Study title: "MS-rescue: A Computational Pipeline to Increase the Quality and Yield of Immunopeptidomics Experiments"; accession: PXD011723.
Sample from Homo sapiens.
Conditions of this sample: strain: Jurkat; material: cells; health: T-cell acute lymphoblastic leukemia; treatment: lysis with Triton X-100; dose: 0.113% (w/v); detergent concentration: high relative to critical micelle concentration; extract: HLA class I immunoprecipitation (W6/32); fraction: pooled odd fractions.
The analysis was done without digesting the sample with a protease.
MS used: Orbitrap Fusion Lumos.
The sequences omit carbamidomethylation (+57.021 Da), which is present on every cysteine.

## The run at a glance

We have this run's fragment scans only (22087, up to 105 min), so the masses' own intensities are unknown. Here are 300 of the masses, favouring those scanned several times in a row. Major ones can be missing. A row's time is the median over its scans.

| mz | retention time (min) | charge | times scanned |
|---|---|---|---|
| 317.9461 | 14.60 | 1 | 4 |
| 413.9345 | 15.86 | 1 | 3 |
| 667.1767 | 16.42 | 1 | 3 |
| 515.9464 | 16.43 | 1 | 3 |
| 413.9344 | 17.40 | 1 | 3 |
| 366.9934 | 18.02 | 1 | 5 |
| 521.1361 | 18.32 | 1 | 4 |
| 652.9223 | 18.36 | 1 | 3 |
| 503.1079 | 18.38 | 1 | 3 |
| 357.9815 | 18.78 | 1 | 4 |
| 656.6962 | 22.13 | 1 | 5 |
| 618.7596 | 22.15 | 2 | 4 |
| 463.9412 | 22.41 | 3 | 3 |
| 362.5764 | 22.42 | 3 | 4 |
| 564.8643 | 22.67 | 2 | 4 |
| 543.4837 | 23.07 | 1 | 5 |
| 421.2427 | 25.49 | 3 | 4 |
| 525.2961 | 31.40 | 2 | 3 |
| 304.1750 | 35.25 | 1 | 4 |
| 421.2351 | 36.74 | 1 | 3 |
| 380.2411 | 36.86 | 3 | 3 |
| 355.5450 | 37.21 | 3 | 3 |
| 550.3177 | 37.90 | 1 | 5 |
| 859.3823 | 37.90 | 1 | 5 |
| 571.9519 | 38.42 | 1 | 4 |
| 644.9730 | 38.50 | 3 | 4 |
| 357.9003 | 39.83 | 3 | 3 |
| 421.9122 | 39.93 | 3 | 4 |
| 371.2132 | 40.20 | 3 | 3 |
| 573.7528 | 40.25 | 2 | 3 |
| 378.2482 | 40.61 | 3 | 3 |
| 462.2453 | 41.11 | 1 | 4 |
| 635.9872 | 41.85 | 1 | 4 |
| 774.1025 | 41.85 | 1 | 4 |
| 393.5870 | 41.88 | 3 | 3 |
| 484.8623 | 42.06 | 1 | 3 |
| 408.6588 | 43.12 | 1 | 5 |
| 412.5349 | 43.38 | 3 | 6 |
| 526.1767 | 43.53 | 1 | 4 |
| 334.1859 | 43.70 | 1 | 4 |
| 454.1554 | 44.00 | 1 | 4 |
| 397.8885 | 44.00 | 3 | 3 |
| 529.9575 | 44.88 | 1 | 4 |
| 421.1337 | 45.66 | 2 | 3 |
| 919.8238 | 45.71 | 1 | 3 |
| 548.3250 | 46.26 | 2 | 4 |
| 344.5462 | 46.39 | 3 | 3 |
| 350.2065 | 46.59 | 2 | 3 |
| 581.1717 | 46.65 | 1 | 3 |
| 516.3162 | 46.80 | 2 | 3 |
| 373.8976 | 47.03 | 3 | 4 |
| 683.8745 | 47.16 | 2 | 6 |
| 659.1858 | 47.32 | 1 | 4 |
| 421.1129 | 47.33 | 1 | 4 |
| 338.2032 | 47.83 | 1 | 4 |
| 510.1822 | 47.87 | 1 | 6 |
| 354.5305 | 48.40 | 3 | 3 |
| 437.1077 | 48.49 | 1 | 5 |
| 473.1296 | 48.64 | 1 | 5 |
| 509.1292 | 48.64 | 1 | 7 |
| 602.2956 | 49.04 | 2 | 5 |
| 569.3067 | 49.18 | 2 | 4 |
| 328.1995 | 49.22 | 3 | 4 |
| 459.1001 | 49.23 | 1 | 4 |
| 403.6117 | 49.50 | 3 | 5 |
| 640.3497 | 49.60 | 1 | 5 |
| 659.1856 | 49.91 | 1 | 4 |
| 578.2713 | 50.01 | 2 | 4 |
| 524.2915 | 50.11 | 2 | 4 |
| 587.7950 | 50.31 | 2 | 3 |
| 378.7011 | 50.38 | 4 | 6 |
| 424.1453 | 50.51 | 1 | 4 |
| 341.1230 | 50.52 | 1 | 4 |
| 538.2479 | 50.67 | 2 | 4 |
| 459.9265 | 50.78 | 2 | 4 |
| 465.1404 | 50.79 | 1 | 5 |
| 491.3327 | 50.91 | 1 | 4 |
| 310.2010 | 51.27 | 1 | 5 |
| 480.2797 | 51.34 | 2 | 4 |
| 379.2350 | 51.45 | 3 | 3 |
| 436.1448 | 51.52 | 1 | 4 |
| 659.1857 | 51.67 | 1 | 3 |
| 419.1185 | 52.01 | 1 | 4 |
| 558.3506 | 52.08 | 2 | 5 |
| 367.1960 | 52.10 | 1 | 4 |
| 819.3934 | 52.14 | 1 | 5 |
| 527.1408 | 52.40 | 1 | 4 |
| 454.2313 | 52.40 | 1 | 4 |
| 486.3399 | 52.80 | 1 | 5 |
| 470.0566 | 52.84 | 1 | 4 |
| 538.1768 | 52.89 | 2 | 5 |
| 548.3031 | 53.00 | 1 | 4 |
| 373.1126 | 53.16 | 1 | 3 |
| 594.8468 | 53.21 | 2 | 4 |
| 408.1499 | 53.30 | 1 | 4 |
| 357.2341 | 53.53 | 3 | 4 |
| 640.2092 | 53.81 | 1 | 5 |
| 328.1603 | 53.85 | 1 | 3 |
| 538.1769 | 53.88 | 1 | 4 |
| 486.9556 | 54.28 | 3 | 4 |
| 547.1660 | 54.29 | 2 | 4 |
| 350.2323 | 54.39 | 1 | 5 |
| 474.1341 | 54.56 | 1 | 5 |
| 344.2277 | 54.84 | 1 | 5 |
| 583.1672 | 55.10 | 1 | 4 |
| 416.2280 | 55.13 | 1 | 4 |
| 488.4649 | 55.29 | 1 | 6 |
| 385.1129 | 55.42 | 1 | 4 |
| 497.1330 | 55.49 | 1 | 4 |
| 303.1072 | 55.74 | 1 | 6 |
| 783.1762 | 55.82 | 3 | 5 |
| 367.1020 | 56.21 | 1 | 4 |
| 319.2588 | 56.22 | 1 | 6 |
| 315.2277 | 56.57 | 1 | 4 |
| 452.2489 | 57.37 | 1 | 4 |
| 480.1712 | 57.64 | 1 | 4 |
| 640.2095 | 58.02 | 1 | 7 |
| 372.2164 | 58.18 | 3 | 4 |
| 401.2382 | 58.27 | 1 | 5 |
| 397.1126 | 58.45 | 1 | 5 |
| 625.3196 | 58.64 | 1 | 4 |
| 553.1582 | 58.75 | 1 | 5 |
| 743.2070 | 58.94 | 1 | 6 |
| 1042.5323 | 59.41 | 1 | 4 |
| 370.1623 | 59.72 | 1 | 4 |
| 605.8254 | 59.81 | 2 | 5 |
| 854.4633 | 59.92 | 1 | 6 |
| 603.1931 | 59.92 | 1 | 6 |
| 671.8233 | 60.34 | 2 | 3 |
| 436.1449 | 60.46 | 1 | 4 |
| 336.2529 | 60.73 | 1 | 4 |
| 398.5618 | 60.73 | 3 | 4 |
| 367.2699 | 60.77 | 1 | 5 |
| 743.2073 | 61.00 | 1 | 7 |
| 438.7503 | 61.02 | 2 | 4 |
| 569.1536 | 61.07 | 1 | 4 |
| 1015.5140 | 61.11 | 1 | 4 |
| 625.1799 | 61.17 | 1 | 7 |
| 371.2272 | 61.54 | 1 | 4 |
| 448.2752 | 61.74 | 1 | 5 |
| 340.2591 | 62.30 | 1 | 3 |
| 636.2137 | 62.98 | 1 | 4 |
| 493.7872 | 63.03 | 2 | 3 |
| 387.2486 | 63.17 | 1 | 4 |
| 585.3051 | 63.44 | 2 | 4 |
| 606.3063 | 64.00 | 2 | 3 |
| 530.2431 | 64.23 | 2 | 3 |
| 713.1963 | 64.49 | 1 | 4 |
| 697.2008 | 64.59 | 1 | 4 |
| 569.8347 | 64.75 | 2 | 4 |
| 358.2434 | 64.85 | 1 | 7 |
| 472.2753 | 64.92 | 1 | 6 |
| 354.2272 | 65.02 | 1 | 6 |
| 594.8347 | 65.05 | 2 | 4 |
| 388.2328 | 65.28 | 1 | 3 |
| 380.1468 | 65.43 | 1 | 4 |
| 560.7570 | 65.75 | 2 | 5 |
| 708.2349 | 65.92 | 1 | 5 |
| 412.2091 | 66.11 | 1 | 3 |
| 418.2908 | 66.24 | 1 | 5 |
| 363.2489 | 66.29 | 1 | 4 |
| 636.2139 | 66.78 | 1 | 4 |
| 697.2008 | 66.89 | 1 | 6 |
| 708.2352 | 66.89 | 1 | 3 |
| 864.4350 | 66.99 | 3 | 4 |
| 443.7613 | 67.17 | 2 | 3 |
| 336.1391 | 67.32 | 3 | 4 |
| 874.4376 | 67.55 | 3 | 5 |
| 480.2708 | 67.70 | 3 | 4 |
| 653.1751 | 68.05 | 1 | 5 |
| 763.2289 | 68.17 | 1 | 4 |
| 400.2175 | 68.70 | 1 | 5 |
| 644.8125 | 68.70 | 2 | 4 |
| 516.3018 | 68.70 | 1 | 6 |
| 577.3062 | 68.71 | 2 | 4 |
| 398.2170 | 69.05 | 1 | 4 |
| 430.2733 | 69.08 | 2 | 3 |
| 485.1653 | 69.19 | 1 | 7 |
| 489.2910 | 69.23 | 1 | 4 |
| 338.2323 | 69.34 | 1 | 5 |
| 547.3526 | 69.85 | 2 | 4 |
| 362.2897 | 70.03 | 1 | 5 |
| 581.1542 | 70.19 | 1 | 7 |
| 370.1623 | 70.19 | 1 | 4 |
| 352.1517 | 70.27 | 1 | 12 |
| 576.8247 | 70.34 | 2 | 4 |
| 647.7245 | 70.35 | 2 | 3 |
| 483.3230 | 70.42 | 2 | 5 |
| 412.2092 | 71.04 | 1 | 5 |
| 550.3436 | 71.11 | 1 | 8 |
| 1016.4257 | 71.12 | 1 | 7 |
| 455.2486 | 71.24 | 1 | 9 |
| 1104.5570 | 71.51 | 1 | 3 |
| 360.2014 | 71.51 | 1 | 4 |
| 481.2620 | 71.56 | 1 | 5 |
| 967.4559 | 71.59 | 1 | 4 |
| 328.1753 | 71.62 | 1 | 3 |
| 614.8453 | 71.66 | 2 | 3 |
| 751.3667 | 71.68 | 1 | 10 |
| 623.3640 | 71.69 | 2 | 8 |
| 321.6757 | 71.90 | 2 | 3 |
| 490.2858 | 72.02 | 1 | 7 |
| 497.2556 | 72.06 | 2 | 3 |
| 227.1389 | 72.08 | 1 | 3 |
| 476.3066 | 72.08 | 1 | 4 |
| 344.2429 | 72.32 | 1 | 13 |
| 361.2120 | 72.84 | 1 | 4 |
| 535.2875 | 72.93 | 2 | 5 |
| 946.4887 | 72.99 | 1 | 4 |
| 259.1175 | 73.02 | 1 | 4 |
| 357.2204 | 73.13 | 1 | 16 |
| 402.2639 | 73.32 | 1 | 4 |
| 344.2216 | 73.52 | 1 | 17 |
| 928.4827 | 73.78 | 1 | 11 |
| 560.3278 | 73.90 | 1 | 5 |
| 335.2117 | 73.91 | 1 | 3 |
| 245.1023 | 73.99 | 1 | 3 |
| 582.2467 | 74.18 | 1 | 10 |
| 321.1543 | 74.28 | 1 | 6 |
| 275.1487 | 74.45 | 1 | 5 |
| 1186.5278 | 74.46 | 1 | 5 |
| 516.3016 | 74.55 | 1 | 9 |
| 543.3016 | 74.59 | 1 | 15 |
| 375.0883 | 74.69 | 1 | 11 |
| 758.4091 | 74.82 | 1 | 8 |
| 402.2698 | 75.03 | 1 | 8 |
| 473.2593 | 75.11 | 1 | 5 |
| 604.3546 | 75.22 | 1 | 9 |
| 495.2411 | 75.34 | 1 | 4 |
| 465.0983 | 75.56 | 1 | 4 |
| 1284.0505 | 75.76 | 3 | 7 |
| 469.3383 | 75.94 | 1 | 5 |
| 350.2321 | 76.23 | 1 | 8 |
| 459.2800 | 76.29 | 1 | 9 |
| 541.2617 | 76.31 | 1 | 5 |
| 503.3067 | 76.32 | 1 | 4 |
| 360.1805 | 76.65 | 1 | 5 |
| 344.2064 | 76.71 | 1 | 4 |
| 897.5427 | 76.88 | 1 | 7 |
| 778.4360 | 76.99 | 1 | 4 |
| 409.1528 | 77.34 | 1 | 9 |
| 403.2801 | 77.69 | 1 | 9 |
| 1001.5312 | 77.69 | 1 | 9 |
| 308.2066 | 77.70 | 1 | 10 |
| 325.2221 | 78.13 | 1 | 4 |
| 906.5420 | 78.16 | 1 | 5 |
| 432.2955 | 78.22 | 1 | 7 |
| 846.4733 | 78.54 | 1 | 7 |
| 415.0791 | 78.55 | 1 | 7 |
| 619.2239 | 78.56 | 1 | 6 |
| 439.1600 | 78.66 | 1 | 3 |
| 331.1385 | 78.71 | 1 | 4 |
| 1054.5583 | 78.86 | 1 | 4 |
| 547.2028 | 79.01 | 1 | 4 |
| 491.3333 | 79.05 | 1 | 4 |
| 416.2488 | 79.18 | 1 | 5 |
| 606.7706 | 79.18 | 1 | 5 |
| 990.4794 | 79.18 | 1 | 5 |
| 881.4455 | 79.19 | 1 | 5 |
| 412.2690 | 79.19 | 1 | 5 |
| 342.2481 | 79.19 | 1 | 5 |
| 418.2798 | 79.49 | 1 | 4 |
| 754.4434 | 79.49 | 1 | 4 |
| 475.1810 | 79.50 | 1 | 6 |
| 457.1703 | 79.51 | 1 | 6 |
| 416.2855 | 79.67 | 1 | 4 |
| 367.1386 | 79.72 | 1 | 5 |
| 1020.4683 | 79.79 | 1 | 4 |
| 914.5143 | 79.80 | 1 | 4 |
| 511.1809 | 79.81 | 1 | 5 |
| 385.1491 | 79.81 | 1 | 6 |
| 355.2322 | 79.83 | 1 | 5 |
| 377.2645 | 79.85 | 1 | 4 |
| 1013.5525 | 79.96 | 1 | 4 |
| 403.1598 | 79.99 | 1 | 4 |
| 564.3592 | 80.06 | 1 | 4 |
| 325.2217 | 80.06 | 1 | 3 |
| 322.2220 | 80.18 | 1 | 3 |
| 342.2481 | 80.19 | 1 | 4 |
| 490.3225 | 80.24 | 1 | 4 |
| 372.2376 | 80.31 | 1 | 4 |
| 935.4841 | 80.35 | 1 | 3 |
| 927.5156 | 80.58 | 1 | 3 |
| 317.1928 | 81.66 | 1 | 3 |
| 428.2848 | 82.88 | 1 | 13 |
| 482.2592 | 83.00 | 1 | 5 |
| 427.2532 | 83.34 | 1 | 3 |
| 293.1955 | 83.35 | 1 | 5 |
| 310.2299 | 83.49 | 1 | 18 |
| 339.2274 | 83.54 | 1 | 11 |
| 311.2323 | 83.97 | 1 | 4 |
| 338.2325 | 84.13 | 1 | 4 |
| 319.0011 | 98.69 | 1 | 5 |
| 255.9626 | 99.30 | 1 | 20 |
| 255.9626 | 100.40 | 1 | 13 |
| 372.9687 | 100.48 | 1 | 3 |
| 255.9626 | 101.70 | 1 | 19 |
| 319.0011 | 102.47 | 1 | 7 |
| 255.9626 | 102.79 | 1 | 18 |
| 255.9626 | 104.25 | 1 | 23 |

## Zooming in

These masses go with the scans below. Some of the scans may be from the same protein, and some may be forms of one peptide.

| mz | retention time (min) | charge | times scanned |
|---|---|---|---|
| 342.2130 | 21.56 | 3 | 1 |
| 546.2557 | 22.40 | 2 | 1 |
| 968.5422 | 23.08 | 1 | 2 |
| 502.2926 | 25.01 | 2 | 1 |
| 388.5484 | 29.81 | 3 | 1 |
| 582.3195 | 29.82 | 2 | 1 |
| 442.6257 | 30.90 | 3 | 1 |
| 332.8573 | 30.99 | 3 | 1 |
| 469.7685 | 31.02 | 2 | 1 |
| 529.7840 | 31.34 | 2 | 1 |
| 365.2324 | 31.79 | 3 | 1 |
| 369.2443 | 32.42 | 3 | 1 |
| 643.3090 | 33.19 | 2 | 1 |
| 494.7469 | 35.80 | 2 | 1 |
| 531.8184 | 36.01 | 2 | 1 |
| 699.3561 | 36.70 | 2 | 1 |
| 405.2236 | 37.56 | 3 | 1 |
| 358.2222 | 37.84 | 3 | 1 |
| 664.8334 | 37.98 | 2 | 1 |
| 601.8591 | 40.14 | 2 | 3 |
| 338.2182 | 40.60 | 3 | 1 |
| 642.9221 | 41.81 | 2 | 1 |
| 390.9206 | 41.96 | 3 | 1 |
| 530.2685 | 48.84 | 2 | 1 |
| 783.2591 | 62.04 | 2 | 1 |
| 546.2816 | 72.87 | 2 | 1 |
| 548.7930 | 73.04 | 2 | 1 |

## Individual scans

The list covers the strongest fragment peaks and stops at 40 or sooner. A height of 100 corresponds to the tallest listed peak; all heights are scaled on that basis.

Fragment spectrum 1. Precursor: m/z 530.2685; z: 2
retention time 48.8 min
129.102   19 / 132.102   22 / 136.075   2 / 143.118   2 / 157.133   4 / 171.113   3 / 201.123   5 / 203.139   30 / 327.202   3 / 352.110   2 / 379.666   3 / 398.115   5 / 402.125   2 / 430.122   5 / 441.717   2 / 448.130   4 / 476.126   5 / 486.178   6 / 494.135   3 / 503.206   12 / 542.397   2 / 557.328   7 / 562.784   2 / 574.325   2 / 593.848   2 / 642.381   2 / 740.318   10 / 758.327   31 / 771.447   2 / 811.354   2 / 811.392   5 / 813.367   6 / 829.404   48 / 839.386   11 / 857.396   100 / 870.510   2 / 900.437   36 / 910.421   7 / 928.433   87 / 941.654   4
Peptide matches: no reliable match

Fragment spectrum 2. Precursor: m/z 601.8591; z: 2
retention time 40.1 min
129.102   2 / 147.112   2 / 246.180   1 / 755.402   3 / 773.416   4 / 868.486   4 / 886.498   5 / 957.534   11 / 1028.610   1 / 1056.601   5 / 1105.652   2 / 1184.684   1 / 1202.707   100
Peptide matches:
  RVSTEVTLAVK	90%
Protein: Phosphatidylinositol-3-phosphatase SAC1 (SACM1L, Q9NTJ5)
Peak identities:
y_1 147.112
y_2 246.180
b_7 773.416
b_8 886.498
b_9 957.534
b_10 1056.601
y_1-H2O 129.102
b_7-H2O 755.402
b_8-H2O 868.486
a_10 1028.610
precursor 1202.707

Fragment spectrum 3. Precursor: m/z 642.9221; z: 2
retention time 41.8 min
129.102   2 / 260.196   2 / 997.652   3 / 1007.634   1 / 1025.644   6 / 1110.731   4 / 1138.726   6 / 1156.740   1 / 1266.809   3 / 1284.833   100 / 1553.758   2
Peptide matches:
  RTVLKNLSLLK	60%
  something unlisted	40%
Protein: TP53-target gene 5 protein (TP53TG5, Q9Y2B4), if the peptide is right
Peak identities:
y_2 260.196
b_9 1025.644
b_10 1138.726
y_1-H2O 129.102
y_10-H2O 1110.731
b_9-H2O 1007.634
a_9 997.652
precursor 1284.833

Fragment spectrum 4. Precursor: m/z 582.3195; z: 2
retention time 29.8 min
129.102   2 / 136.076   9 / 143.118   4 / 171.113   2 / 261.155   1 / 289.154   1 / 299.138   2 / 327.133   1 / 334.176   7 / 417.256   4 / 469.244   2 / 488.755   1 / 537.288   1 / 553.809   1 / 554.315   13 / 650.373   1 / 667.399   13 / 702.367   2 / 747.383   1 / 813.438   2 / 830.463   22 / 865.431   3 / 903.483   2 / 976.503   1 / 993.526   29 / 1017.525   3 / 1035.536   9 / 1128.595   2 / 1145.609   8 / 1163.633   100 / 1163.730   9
Peptide matches:
  GLYYIHRNK	99%
Protein: Cyclin-dependent kinase 9 (CDK9, P50750)
Peak identities:
y_2 261.155
y_3 417.256
y_4 554.315
y_5 667.399
y_6 830.463
y_7 993.526
y_8^2 553.809
b_2 171.113
b_3 334.176
b_6 747.383
b_7 903.483
b_8 1017.525
y_1-H2O 129.102
y_4-NH3 537.288
y_5-NH3 650.373
y_6-NH3 813.438
y_7-NH3 976.503
y_7-NH3^2 488.755
a_2 143.118
precursor 1163.633
int(YY-CO) 299.138
int(YY) 327.133
Imm-Y 136.076

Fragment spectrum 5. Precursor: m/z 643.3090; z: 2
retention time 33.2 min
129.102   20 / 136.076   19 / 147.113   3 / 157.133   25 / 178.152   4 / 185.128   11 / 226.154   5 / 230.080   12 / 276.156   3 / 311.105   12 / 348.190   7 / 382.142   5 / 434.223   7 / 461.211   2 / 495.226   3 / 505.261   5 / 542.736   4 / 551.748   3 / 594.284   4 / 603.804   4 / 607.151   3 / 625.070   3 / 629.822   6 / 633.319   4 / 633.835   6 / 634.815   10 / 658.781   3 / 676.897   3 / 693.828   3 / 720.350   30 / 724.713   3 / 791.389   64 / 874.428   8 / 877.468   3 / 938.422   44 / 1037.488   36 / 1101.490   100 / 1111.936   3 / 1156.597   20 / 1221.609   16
Peptide matches:
  AIYM[+15.9949]ASQASAEK	99%
Protein: Transcription initiation factor IIB (GTF2B, Q00403)
Peak identities:
y_1 147.113
y_2 276.156
y_4 434.223
y_5 505.261
y_6 633.319
y_7 720.350
y_8 791.389
y_9 938.422
y_10 1101.490
b_2 185.128
b_3 348.190
b_4 495.226
y_1-H2O 129.102
y_9-CH4SO 874.428
y_10-CH4SO 1037.488
y_10-NH3^2 542.736
a_2 157.133
int(YM[+15.9949]) 311.105
int(YM[+15.9949]A) 382.142
Imm-Y 136.076

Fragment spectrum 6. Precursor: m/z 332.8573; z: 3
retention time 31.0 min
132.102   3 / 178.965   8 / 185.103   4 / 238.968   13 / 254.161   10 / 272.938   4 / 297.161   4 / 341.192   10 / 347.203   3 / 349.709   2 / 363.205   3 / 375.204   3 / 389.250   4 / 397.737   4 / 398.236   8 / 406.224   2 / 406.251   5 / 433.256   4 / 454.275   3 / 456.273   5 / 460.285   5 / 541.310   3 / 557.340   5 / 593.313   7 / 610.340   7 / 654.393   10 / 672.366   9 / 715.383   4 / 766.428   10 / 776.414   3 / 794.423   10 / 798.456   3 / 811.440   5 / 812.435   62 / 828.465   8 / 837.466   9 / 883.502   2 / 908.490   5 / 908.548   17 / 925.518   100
Peptide matches:
  ARPAREPSL	85%
  something unlisted	15%
Protein: Dapper homolog 3 (DACT3, Q96B18)
Peak identities:
y_1 132.102
y_6 672.366
y_8 925.518
b_6^2 341.192
y_8-NH3 908.490

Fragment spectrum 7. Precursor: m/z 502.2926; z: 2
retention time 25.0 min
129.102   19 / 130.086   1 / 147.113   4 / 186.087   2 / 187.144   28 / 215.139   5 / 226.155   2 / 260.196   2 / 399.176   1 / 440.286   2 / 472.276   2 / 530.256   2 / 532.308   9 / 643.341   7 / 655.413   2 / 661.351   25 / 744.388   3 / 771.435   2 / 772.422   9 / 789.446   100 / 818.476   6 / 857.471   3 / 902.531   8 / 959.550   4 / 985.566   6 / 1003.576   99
Peptide matches:
  TIKEGSQLK	99%
Protein: NHP2-like protein 1 (SNU13, P55769)
Peak identities:
y_1 147.113
y_2 260.196
y_5 532.308
y_6 661.351
y_7 789.446
y_8 902.531
b_2 215.139
b_4 472.276
b_7 744.388
b_8 857.471
y_1-H2O 129.102
y_1-NH3 130.086
y_6-H2O 643.341
y_7-H2O 771.435
y_7-NH3 772.422
a_2 187.144
precursor 1003.576

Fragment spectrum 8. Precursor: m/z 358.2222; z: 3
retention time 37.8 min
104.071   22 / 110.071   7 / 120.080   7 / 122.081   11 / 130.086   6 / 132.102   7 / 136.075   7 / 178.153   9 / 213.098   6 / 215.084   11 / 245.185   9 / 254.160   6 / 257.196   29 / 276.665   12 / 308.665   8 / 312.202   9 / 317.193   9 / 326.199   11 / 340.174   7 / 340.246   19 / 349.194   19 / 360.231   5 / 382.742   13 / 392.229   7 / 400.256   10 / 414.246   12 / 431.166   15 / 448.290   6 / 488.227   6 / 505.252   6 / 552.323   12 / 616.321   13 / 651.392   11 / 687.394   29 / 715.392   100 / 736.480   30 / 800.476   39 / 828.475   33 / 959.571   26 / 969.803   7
Peptide matches: no confident match

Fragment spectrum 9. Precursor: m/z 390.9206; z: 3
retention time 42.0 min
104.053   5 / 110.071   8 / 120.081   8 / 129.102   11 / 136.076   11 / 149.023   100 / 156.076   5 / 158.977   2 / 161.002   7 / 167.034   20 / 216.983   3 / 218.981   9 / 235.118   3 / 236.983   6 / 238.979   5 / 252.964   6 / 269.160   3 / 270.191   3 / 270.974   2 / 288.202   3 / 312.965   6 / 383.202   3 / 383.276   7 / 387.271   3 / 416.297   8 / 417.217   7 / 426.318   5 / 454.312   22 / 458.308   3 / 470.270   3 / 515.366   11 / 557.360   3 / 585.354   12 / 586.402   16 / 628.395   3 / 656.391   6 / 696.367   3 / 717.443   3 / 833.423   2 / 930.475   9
Peptide matches:
  RLLAMAVIRK	99%
Protein: THAP domain-containing protein 11 (THAP11, Q96EK4)
Peak identities:
y_3 416.297
y_4 515.366
y_5 586.402
y_6 717.443
b_2 270.191
b_3 383.276
b_4 454.312
b_5 585.354
b_6 656.391
y_1-H2O 129.102
a_4 426.318
a_5 557.360
a_6 628.395
Imm-M 104.053

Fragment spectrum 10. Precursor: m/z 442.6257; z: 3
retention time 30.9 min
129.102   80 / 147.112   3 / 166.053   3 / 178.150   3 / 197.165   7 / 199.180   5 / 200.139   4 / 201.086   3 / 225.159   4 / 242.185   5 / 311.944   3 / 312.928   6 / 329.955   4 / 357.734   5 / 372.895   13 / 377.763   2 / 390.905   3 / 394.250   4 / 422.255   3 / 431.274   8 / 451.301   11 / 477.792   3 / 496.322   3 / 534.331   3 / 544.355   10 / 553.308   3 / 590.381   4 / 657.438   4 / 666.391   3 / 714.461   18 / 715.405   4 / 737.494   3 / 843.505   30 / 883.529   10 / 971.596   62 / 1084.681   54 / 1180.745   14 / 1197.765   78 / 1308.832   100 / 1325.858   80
Peptide matches:
  LKIKEGLLRQK	99%
Protein: Centrosomal protein of 85 kDa-like (CEP85L, Q5SZL2)
Peak identities:
y_1 147.112
y_3 431.274
y_4 544.355
y_5 657.438
y_6 714.461
y_6^2 357.734
y_7 843.505
y_7^2 422.255
y_8 971.596
y_9 1084.681
b_2 242.185
b_10^2 590.381
y_1-H2O 129.102
y_8-NH3^2 477.792
y_9-NH3^2 534.331
b_2-NH3 225.159
precursor 1325.858

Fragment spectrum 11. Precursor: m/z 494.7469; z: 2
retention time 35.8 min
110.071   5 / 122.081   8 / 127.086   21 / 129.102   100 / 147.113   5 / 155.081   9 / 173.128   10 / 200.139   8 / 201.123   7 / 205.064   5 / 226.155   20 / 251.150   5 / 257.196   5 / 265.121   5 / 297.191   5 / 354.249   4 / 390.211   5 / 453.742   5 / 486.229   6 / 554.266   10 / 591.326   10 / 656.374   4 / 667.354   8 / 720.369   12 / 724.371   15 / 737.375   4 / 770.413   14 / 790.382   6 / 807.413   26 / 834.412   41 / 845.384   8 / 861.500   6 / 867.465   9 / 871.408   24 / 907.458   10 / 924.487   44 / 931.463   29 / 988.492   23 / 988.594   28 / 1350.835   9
Peptide matches:
  GPNERIGM[+15.9949]V	99%
Protein: Importin subunit alpha-1 (KPNA2, P52292)
Peak identities:
y_2 265.121
y_5 591.326
y_6 720.369
y_7 834.412
y_8 931.463
b_2 155.081
b_5 554.266
b_6 667.354
b_7 724.371
b_8 871.408
y_2-CH4SO 201.123
y_6-CH4SO 656.374
y_7-CH4SO 770.413
y_8-CH4SO 867.465
b_8-CH4SO 807.413
a_2 127.086
precursor-NH3^2 486.229
precursor 988.492

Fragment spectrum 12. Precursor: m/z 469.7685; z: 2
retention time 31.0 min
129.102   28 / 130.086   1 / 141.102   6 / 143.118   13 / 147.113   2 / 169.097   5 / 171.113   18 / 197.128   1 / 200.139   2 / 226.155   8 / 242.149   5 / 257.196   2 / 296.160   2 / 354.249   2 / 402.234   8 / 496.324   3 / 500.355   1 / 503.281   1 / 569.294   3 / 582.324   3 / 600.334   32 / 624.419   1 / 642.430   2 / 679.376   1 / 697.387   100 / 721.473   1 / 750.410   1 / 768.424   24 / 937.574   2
Peptide matches:
  AVAPPTPASK	99%
Protein: Chromobox protein homolog 2 (CBX2, Q14781)
Peak identities:
y_1 147.113
y_4 402.234
y_5 503.281
y_6 600.334
y_7 697.387
y_8 768.424
b_2 171.113
b_3 242.149
y_1-H2O 129.102
y_1-NH3 130.086
y_6-H2O 582.324
y_7-H2O 679.376
y_8-H2O 750.410
a_2 143.118
int(AP-CO) 141.102
int(AP) 169.097
int(PPT) 296.160

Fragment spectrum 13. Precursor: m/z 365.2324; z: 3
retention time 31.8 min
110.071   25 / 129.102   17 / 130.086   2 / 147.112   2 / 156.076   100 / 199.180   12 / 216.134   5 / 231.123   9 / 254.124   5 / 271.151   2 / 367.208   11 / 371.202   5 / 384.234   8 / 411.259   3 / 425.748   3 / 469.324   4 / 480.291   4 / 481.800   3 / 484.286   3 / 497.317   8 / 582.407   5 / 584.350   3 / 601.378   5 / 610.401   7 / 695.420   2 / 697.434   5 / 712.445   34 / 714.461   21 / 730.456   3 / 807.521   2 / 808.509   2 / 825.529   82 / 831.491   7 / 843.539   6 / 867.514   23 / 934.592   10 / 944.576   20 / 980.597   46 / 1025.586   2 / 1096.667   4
Peptide matches:
  ILNRIISKH	98%
Protein: Calpain-1 catalytic subunit (CAPN1, P07384)
Peak identities:
y_1 156.076
y_3 371.202
y_4 484.286
y_7 867.514
y_8 980.597
b_4 497.317
b_5 610.401
y_7-NH3^2 425.748
y_8-H2O^2 481.800
b_4-NH3 480.291
a_2 199.180
a_4 469.324
a_5 582.407
int(SK) 216.134
int(NR) 271.151
int(LNR) 384.234
Imm-H 110.071

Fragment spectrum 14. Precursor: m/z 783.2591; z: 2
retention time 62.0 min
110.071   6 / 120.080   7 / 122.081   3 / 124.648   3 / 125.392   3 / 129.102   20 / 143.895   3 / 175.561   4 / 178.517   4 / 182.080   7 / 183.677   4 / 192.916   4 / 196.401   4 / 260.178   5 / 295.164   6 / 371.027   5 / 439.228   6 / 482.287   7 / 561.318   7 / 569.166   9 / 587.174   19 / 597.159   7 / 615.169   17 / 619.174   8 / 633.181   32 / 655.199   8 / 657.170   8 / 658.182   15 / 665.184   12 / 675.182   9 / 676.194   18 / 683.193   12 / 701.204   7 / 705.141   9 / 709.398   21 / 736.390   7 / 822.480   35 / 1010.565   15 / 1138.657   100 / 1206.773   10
Peptide matches: unidentified

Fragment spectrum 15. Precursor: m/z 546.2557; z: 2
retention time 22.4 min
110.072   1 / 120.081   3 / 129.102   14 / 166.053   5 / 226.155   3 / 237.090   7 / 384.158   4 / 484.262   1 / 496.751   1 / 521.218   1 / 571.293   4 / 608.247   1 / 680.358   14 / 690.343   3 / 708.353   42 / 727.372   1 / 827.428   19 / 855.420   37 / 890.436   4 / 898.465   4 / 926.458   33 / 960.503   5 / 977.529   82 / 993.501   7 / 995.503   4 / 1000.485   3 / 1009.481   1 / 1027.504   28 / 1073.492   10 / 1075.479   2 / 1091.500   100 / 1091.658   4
Peptide matches:
  ARQQSHFAM[+15.9949]	99%
Protein: Poly(rC)-binding protein 1 (PCBP1, Q15365)
Peak identities:
y_1 166.053
y_2 237.090
y_3 384.158
y_4 521.218
y_5 608.247
b_4 484.262
b_5 571.293
b_6 708.353
b_7 855.420
b_8 926.458
b_6-H2O 690.343
a_6 680.358
a_7 827.428
a_8 898.465
precursor 1091.500
Imm-H 110.072
Imm-F 120.081

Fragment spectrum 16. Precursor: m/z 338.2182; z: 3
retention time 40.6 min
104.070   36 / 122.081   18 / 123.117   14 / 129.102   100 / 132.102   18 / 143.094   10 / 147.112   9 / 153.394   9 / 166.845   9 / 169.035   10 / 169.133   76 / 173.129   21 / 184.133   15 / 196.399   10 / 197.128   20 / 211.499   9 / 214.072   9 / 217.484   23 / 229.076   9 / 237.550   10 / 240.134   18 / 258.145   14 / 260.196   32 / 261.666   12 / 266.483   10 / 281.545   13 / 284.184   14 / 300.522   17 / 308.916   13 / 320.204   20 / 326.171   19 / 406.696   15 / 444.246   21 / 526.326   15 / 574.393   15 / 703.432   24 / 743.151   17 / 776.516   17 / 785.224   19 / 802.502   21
Peptide matches:
  IPVEKSVKL	95%
Protein: WD repeat and HMG-box DNA-binding protein 1 (WDHD1, O75717)
Peak identities:
y_1 132.102
y_2 260.196
y_5 574.393
y_6 703.432
y_7 802.502
y_8^3 300.522

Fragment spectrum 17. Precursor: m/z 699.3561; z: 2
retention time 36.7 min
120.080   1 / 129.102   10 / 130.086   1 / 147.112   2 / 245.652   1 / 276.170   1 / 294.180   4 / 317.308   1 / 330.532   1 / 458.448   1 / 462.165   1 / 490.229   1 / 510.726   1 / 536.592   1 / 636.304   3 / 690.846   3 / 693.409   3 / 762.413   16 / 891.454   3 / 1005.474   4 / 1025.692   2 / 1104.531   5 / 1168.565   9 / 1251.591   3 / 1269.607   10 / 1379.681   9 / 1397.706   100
Peptide matches:
  KTYNEPGSQVFK	99%
Protein: Protein polybromo-1 (PBRM1, Q86U86)
Peak identities:
y_1 147.112
y_2 294.180
y_7 762.413
y_8 891.454
y_10 1168.565
y_11 1269.607
b_5 636.304
b_10 1104.531
b_11 1251.591
y_1-H2O 129.102
y_1-NH3 130.086
y_2-H2O 276.170
b_4-NH3 490.229
precursor-NH3^2 690.846
precursor 1397.706
Imm-F 120.080

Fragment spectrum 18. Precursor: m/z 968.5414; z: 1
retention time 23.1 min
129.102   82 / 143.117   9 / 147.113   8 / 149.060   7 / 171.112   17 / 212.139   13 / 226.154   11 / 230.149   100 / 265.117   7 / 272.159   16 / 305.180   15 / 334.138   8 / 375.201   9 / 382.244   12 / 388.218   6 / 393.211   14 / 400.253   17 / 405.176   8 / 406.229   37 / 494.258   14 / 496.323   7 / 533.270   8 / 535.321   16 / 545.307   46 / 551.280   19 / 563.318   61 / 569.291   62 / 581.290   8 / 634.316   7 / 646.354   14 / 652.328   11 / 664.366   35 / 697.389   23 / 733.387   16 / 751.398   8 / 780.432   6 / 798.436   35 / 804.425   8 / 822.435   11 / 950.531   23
Peptide matches:
  AVTKYTSAK	99%
Protein: Histone H2B type 1-K (H2BC12, O60814) (or a close relative)
Peak identities:
y_1 147.113
y_3 305.180
y_4 406.229
y_5 569.291
y_6 697.389
y_7 798.436
b_2 171.112
b_3 272.159
b_4 400.253
b_5 563.318
b_6 664.366
b_7 751.398
b_8 822.435
y_1-H2O 129.102
y_4-H2O 388.218
y_5-H2O 551.280
y_7-H2O 780.432
b_4-H2O 382.244
b_5-H2O 545.307
b_6-H2O 646.354
b_7-H2O 733.387
b_8-H2O 804.425
a_2 143.117
a_5 535.321
precursor-H2O 950.531
int(TK-H2O) 212.139
int(TK) 230.149
int(YT) 265.117
int(TKY-H2O) 375.201
int(TKY) 393.211
int(TKYT) 494.258

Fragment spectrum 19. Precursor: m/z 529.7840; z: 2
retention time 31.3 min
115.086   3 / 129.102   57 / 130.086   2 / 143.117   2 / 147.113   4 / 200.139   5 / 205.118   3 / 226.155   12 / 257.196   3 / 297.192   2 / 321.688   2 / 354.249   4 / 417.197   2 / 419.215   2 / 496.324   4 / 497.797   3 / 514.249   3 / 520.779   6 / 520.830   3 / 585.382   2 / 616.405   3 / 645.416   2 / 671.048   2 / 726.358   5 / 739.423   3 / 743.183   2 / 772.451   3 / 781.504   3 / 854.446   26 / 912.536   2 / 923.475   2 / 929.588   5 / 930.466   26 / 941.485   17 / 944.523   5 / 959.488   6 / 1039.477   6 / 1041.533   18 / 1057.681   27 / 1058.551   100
Peptide matches:
  KPRYPPDSV	99%
Protein: Histone-lysine N-methyltransferase SMYD3 (SMYD3, Q9H7B4)
Peak identities:
y_2 205.118
y_4 417.197
y_5 514.249
y_8 930.466
b_2 226.155
b_5^2 321.688
b_6 739.423
b_7 854.446
b_8 941.485
b_7-NH3^2 419.215
b_8-H2O 923.475
precursor-H2O^2 520.779
int(PRYPPD) 726.358

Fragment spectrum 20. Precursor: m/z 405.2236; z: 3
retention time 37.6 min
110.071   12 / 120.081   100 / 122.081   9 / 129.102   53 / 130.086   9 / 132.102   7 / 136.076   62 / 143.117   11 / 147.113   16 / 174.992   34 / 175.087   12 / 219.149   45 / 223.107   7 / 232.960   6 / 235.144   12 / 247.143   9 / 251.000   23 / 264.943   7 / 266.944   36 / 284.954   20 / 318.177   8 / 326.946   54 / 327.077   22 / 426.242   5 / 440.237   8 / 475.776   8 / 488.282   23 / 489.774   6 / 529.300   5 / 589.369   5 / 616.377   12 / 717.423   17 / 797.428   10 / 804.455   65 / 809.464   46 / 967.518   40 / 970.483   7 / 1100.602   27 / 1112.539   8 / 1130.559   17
Peptide matches:
  FVYSTKGIGNK	99%
Protein: Histone-lysine N-methyltransferase NSD3 (NSD3, Q9BZ95)
Peak identities:
y_1 147.113
y_3 318.177
y_5 488.282
y_6 616.377
y_7 717.423
y_8 804.455
y_9 967.518
b_2 247.143
y_1-H2O 129.102
y_1-NH3 130.086
b_8-NH3^2 440.237
a_2 219.149
Imm-F 120.081
Imm-Y 136.076

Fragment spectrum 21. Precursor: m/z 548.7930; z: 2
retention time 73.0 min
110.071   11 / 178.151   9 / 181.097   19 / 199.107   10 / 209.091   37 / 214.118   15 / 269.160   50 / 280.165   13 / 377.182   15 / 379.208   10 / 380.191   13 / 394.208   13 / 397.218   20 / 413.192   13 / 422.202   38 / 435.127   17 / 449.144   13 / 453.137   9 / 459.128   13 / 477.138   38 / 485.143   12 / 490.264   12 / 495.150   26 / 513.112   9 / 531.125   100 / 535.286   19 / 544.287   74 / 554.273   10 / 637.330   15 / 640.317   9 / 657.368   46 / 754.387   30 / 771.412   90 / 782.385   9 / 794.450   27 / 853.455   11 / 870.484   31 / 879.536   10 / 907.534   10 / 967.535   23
Peptide matches:
  EPVNLFQHL	99%
Protein: Inositol 1,4,5-trisphosphate receptor-interacting protein-like 1 (ITPRIPL1, Q6GPH6)
Peak identities:
y_2 269.160
y_3 397.218
y_4 544.287
y_5 657.368
y_6 771.412
y_7 870.484
y_8 967.535
y_3-H2O 379.208
y_3-NH3 380.191
y_6-NH3 754.387
y_7-NH3 853.455
b_2-H2O 209.091
b_4-H2O 422.202
b_5-H2O 535.286
a_2 199.107
int(VN) 214.118
int(FQH) 413.192
Imm-H 110.071

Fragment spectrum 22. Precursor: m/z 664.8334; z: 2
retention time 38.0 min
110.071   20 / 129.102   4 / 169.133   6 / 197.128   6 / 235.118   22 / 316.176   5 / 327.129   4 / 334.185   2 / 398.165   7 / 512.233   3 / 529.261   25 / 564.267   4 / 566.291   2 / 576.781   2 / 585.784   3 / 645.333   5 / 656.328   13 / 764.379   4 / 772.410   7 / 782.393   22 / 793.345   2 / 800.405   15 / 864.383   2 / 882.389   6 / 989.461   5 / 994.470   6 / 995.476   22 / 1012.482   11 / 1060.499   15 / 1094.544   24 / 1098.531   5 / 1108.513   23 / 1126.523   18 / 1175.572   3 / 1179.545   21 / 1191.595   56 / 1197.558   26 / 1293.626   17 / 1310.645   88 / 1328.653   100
Peptide matches:
  HPVIESHPDNAL	99%
Protein: NEDD8-activating enzyme E1 regulatory subunit (NAE1, Q13564)
Peak identities:
y_5 529.261
y_8 882.389
y_9 995.476
y_10 1094.544
y_11 1191.595
b_2 235.118
b_3 334.185
b_7 800.405
b_9 1012.482
b_10 1126.523
b_11 1197.558
y_5-NH3 512.233
y_8-H2O 864.383
b_3-H2O 316.176
b_6-H2O 645.333
b_7-H2O 782.393
b_9-H2O 994.470
b_10-H2O 1108.513
b_11-H2O 1179.545
a_7 772.410
a_10 1098.531
precursor 1328.653
int(PV-CO) 169.133
int(PV) 197.128
int(PDN) 327.129
int(PDNA) 398.165
Imm-H 110.071

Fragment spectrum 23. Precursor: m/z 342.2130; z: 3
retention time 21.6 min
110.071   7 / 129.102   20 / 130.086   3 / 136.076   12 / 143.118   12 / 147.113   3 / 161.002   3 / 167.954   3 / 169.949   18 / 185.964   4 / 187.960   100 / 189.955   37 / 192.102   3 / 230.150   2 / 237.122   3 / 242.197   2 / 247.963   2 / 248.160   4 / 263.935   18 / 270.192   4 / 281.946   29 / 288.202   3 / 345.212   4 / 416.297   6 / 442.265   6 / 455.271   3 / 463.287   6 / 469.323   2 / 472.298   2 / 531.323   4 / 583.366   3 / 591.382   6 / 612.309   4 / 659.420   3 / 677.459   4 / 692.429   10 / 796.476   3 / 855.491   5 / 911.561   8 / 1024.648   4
Peptide matches:
  RLQGKPPTK	90%
Protein: MBT domain-containing protein 1 (MBTD1, Q05BQ5) (or a close relative)
Peak identities:
y_1 147.113
y_2 248.160
y_3 345.212
y_4 442.265
b_2 270.192
b_4 455.271
b_5 583.366
y_1-H2O 129.102
y_1-NH3 130.086
y_2-H2O 230.150
a_2 242.197

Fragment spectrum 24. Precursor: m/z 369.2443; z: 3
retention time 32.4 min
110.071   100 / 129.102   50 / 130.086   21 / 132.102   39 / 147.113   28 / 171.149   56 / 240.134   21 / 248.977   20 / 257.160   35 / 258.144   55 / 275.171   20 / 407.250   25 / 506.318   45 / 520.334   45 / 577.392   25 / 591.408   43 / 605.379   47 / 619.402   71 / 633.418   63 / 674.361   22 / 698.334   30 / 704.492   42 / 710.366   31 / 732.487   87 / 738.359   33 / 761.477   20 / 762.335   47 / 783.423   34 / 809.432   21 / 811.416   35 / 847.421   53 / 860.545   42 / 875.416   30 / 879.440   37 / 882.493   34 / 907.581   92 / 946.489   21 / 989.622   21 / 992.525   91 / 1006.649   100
Peptide matches:
  VVLRHIIQK	99%
Protein: Glutathione S-transferase C-terminal domain-containing protein (GSTCD, Q8NEC7)
Peak identities:
y_1 147.113
y_2 275.171
y_7 907.581
y_8 1006.649
y_1-H2O 129.102
y_1-NH3 130.086
y_2-H2O 257.160
y_2-NH3 258.144
y_8-NH3 989.622
a_2 171.149
int(LRH) 407.250
int(VLRH) 506.318
int(LRHI) 520.334
Imm-H 110.071

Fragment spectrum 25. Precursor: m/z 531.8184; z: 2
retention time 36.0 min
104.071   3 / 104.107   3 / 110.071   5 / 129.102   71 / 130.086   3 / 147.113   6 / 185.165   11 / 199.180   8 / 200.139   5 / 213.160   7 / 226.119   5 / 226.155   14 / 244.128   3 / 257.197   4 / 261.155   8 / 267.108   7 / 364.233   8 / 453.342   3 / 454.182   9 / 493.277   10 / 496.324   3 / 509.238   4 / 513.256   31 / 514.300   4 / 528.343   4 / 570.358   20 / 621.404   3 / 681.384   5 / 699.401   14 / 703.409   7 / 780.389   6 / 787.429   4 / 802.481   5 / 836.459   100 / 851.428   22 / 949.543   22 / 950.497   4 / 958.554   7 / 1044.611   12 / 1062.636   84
Peptide matches:
  LLHEPIVNK	99%
Protein: Pescadillo homolog (PES1, O00541)
Peak identities:
y_1 147.113
y_2 261.155
y_5 570.358
y_6 699.401
y_7 836.459
y_8 949.543
b_3 364.233
b_4 493.277
b_6 703.409
b_7 802.481
y_1-H2O 129.102
y_1-NH3 130.086
y_2-NH3 244.128
a_2 199.180
int(IV-CO) 185.165
int(IV) 213.160
int(HE) 267.108
Imm-H 110.071

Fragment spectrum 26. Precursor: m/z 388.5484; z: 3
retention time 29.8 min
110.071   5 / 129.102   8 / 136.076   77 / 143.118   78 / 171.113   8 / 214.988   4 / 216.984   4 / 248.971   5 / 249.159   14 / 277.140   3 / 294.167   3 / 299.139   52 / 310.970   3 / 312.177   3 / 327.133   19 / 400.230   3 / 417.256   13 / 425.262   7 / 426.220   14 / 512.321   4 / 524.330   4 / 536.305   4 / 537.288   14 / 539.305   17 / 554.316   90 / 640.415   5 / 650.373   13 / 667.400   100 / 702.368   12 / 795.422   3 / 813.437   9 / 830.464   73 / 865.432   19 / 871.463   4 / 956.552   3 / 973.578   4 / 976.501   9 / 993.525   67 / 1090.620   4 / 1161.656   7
The same neutral mass as scan 4, at another charge and at about the same time. The peaks in common include that scan's b_2, y_3, y_4, y_5, y_6 and y_7.
Peptide matches:
  GLYYIHRNK	99%
Protein: Cyclin-dependent kinase 9 (CDK9, P50750)
Peak identities:
y_3 417.256
y_4 554.316
y_5 667.400
y_6 830.464
y_7 993.525
b_2 171.113
y_1-H2O 129.102
y_3-NH3 400.230
y_4-H2O 536.305
y_4-NH3 537.288
y_5-NH3 650.373
y_6-NH3 813.437
y_7-NH3 976.501
a_2 143.118
int(HR) 294.167
int(YY-CO) 299.139
int(YY) 327.133
Imm-H 110.071
Imm-Y 136.076

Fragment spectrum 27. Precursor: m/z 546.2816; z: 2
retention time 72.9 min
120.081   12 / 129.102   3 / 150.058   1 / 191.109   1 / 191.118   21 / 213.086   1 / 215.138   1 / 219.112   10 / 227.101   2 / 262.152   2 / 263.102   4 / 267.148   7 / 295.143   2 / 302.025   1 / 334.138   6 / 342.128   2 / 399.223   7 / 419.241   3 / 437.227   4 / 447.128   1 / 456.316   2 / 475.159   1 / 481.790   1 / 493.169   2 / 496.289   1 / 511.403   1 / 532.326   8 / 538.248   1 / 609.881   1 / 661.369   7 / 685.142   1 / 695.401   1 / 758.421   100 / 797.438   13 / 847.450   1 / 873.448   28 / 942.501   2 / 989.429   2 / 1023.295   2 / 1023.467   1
Peptide matches:
  AFDPELRIM	99%
Protein: Lethal(2) giant larvae protein homolog 1 (LLGL1, Q15334)
Peak identities:
y_1 150.058
y_3 419.241
y_4 532.326
y_5 661.369
y_6 758.421
y_7 873.448
y_7^2 437.227
b_2 219.112
b_3 334.138
b_8 942.501
a_2 191.118
int(DP) 213.086
int(PE) 227.101
int(FD) 263.102
int(DPE) 342.128
int(PELR) 496.289
Imm-F 120.081

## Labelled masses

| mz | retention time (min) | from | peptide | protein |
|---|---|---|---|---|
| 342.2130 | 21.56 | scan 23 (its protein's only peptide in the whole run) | RLQGKPPTK | MBTD1 (or a close relative) (rests on one peptide) |
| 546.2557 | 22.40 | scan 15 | ARQQSHFAM[+15.9949] | PCBP1 |
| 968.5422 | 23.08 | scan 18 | AVTKYTSAK | H2BC12 (or a close relative) |
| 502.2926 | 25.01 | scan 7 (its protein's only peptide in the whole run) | TIKEGSQLK | SNU13 (rests on one peptide) |
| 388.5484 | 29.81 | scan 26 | GLYYIHRNK | CDK9 |
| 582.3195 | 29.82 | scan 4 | GLYYIHRNK | CDK9 |
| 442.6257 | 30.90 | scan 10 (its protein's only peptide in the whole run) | LKIKEGLLRQK | CEP85L (rests on one peptide) |
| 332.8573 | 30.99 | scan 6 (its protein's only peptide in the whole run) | ARPAREPSL | DACT3 (rests on one peptide) |
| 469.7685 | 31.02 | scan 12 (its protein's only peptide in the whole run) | AVAPPTPASK | CBX2 (rests on one peptide) |
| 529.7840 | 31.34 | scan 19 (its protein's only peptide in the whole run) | KPRYPPDSV | SMYD3 (rests on one peptide) |
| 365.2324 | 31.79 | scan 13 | ILNRIISKH | CAPN1 |
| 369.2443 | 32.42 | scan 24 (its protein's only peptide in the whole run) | VVLRHIIQK | GSTCD (rests on one peptide) |
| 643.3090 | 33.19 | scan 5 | AIYM[+15.9949]ASQASAEK | GTF2B |
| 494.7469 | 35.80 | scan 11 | GPNERIGM[+15.9949]V | KPNA2 |
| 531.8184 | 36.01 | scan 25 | LLHEPIVNK | PES1 |
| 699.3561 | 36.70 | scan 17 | KTYNEPGSQVFK | PBRM1 |
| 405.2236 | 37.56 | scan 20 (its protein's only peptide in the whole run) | FVYSTKGIGNK | NSD3 (rests on one peptide) |
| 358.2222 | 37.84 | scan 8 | unassigned | - |
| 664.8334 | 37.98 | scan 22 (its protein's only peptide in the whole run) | HPVIESHPDNAL | NAE1 (rests on one peptide) |
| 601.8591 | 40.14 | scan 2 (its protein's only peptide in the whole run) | RVSTEVTLAVK | SACM1L (rests on one peptide) |
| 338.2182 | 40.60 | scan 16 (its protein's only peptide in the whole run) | IPVEKSVKL | WDHD1 (rests on one peptide) |
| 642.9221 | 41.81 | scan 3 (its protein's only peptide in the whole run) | RTVLKNLSLLK (uncertain) | TP53TG5, if the peptide is right (rests on one peptide) |
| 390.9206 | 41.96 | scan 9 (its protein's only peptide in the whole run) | RLLAMAVIRK | THAP11 (rests on one peptide) |
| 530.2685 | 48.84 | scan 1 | unassigned | - |
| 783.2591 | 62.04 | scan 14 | unassigned | - |
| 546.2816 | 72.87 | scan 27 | AFDPELRIM | LLGL1 |
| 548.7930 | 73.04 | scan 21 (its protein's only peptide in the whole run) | EPVNLFQHL | ITPRIPL1 (rests on one peptide) |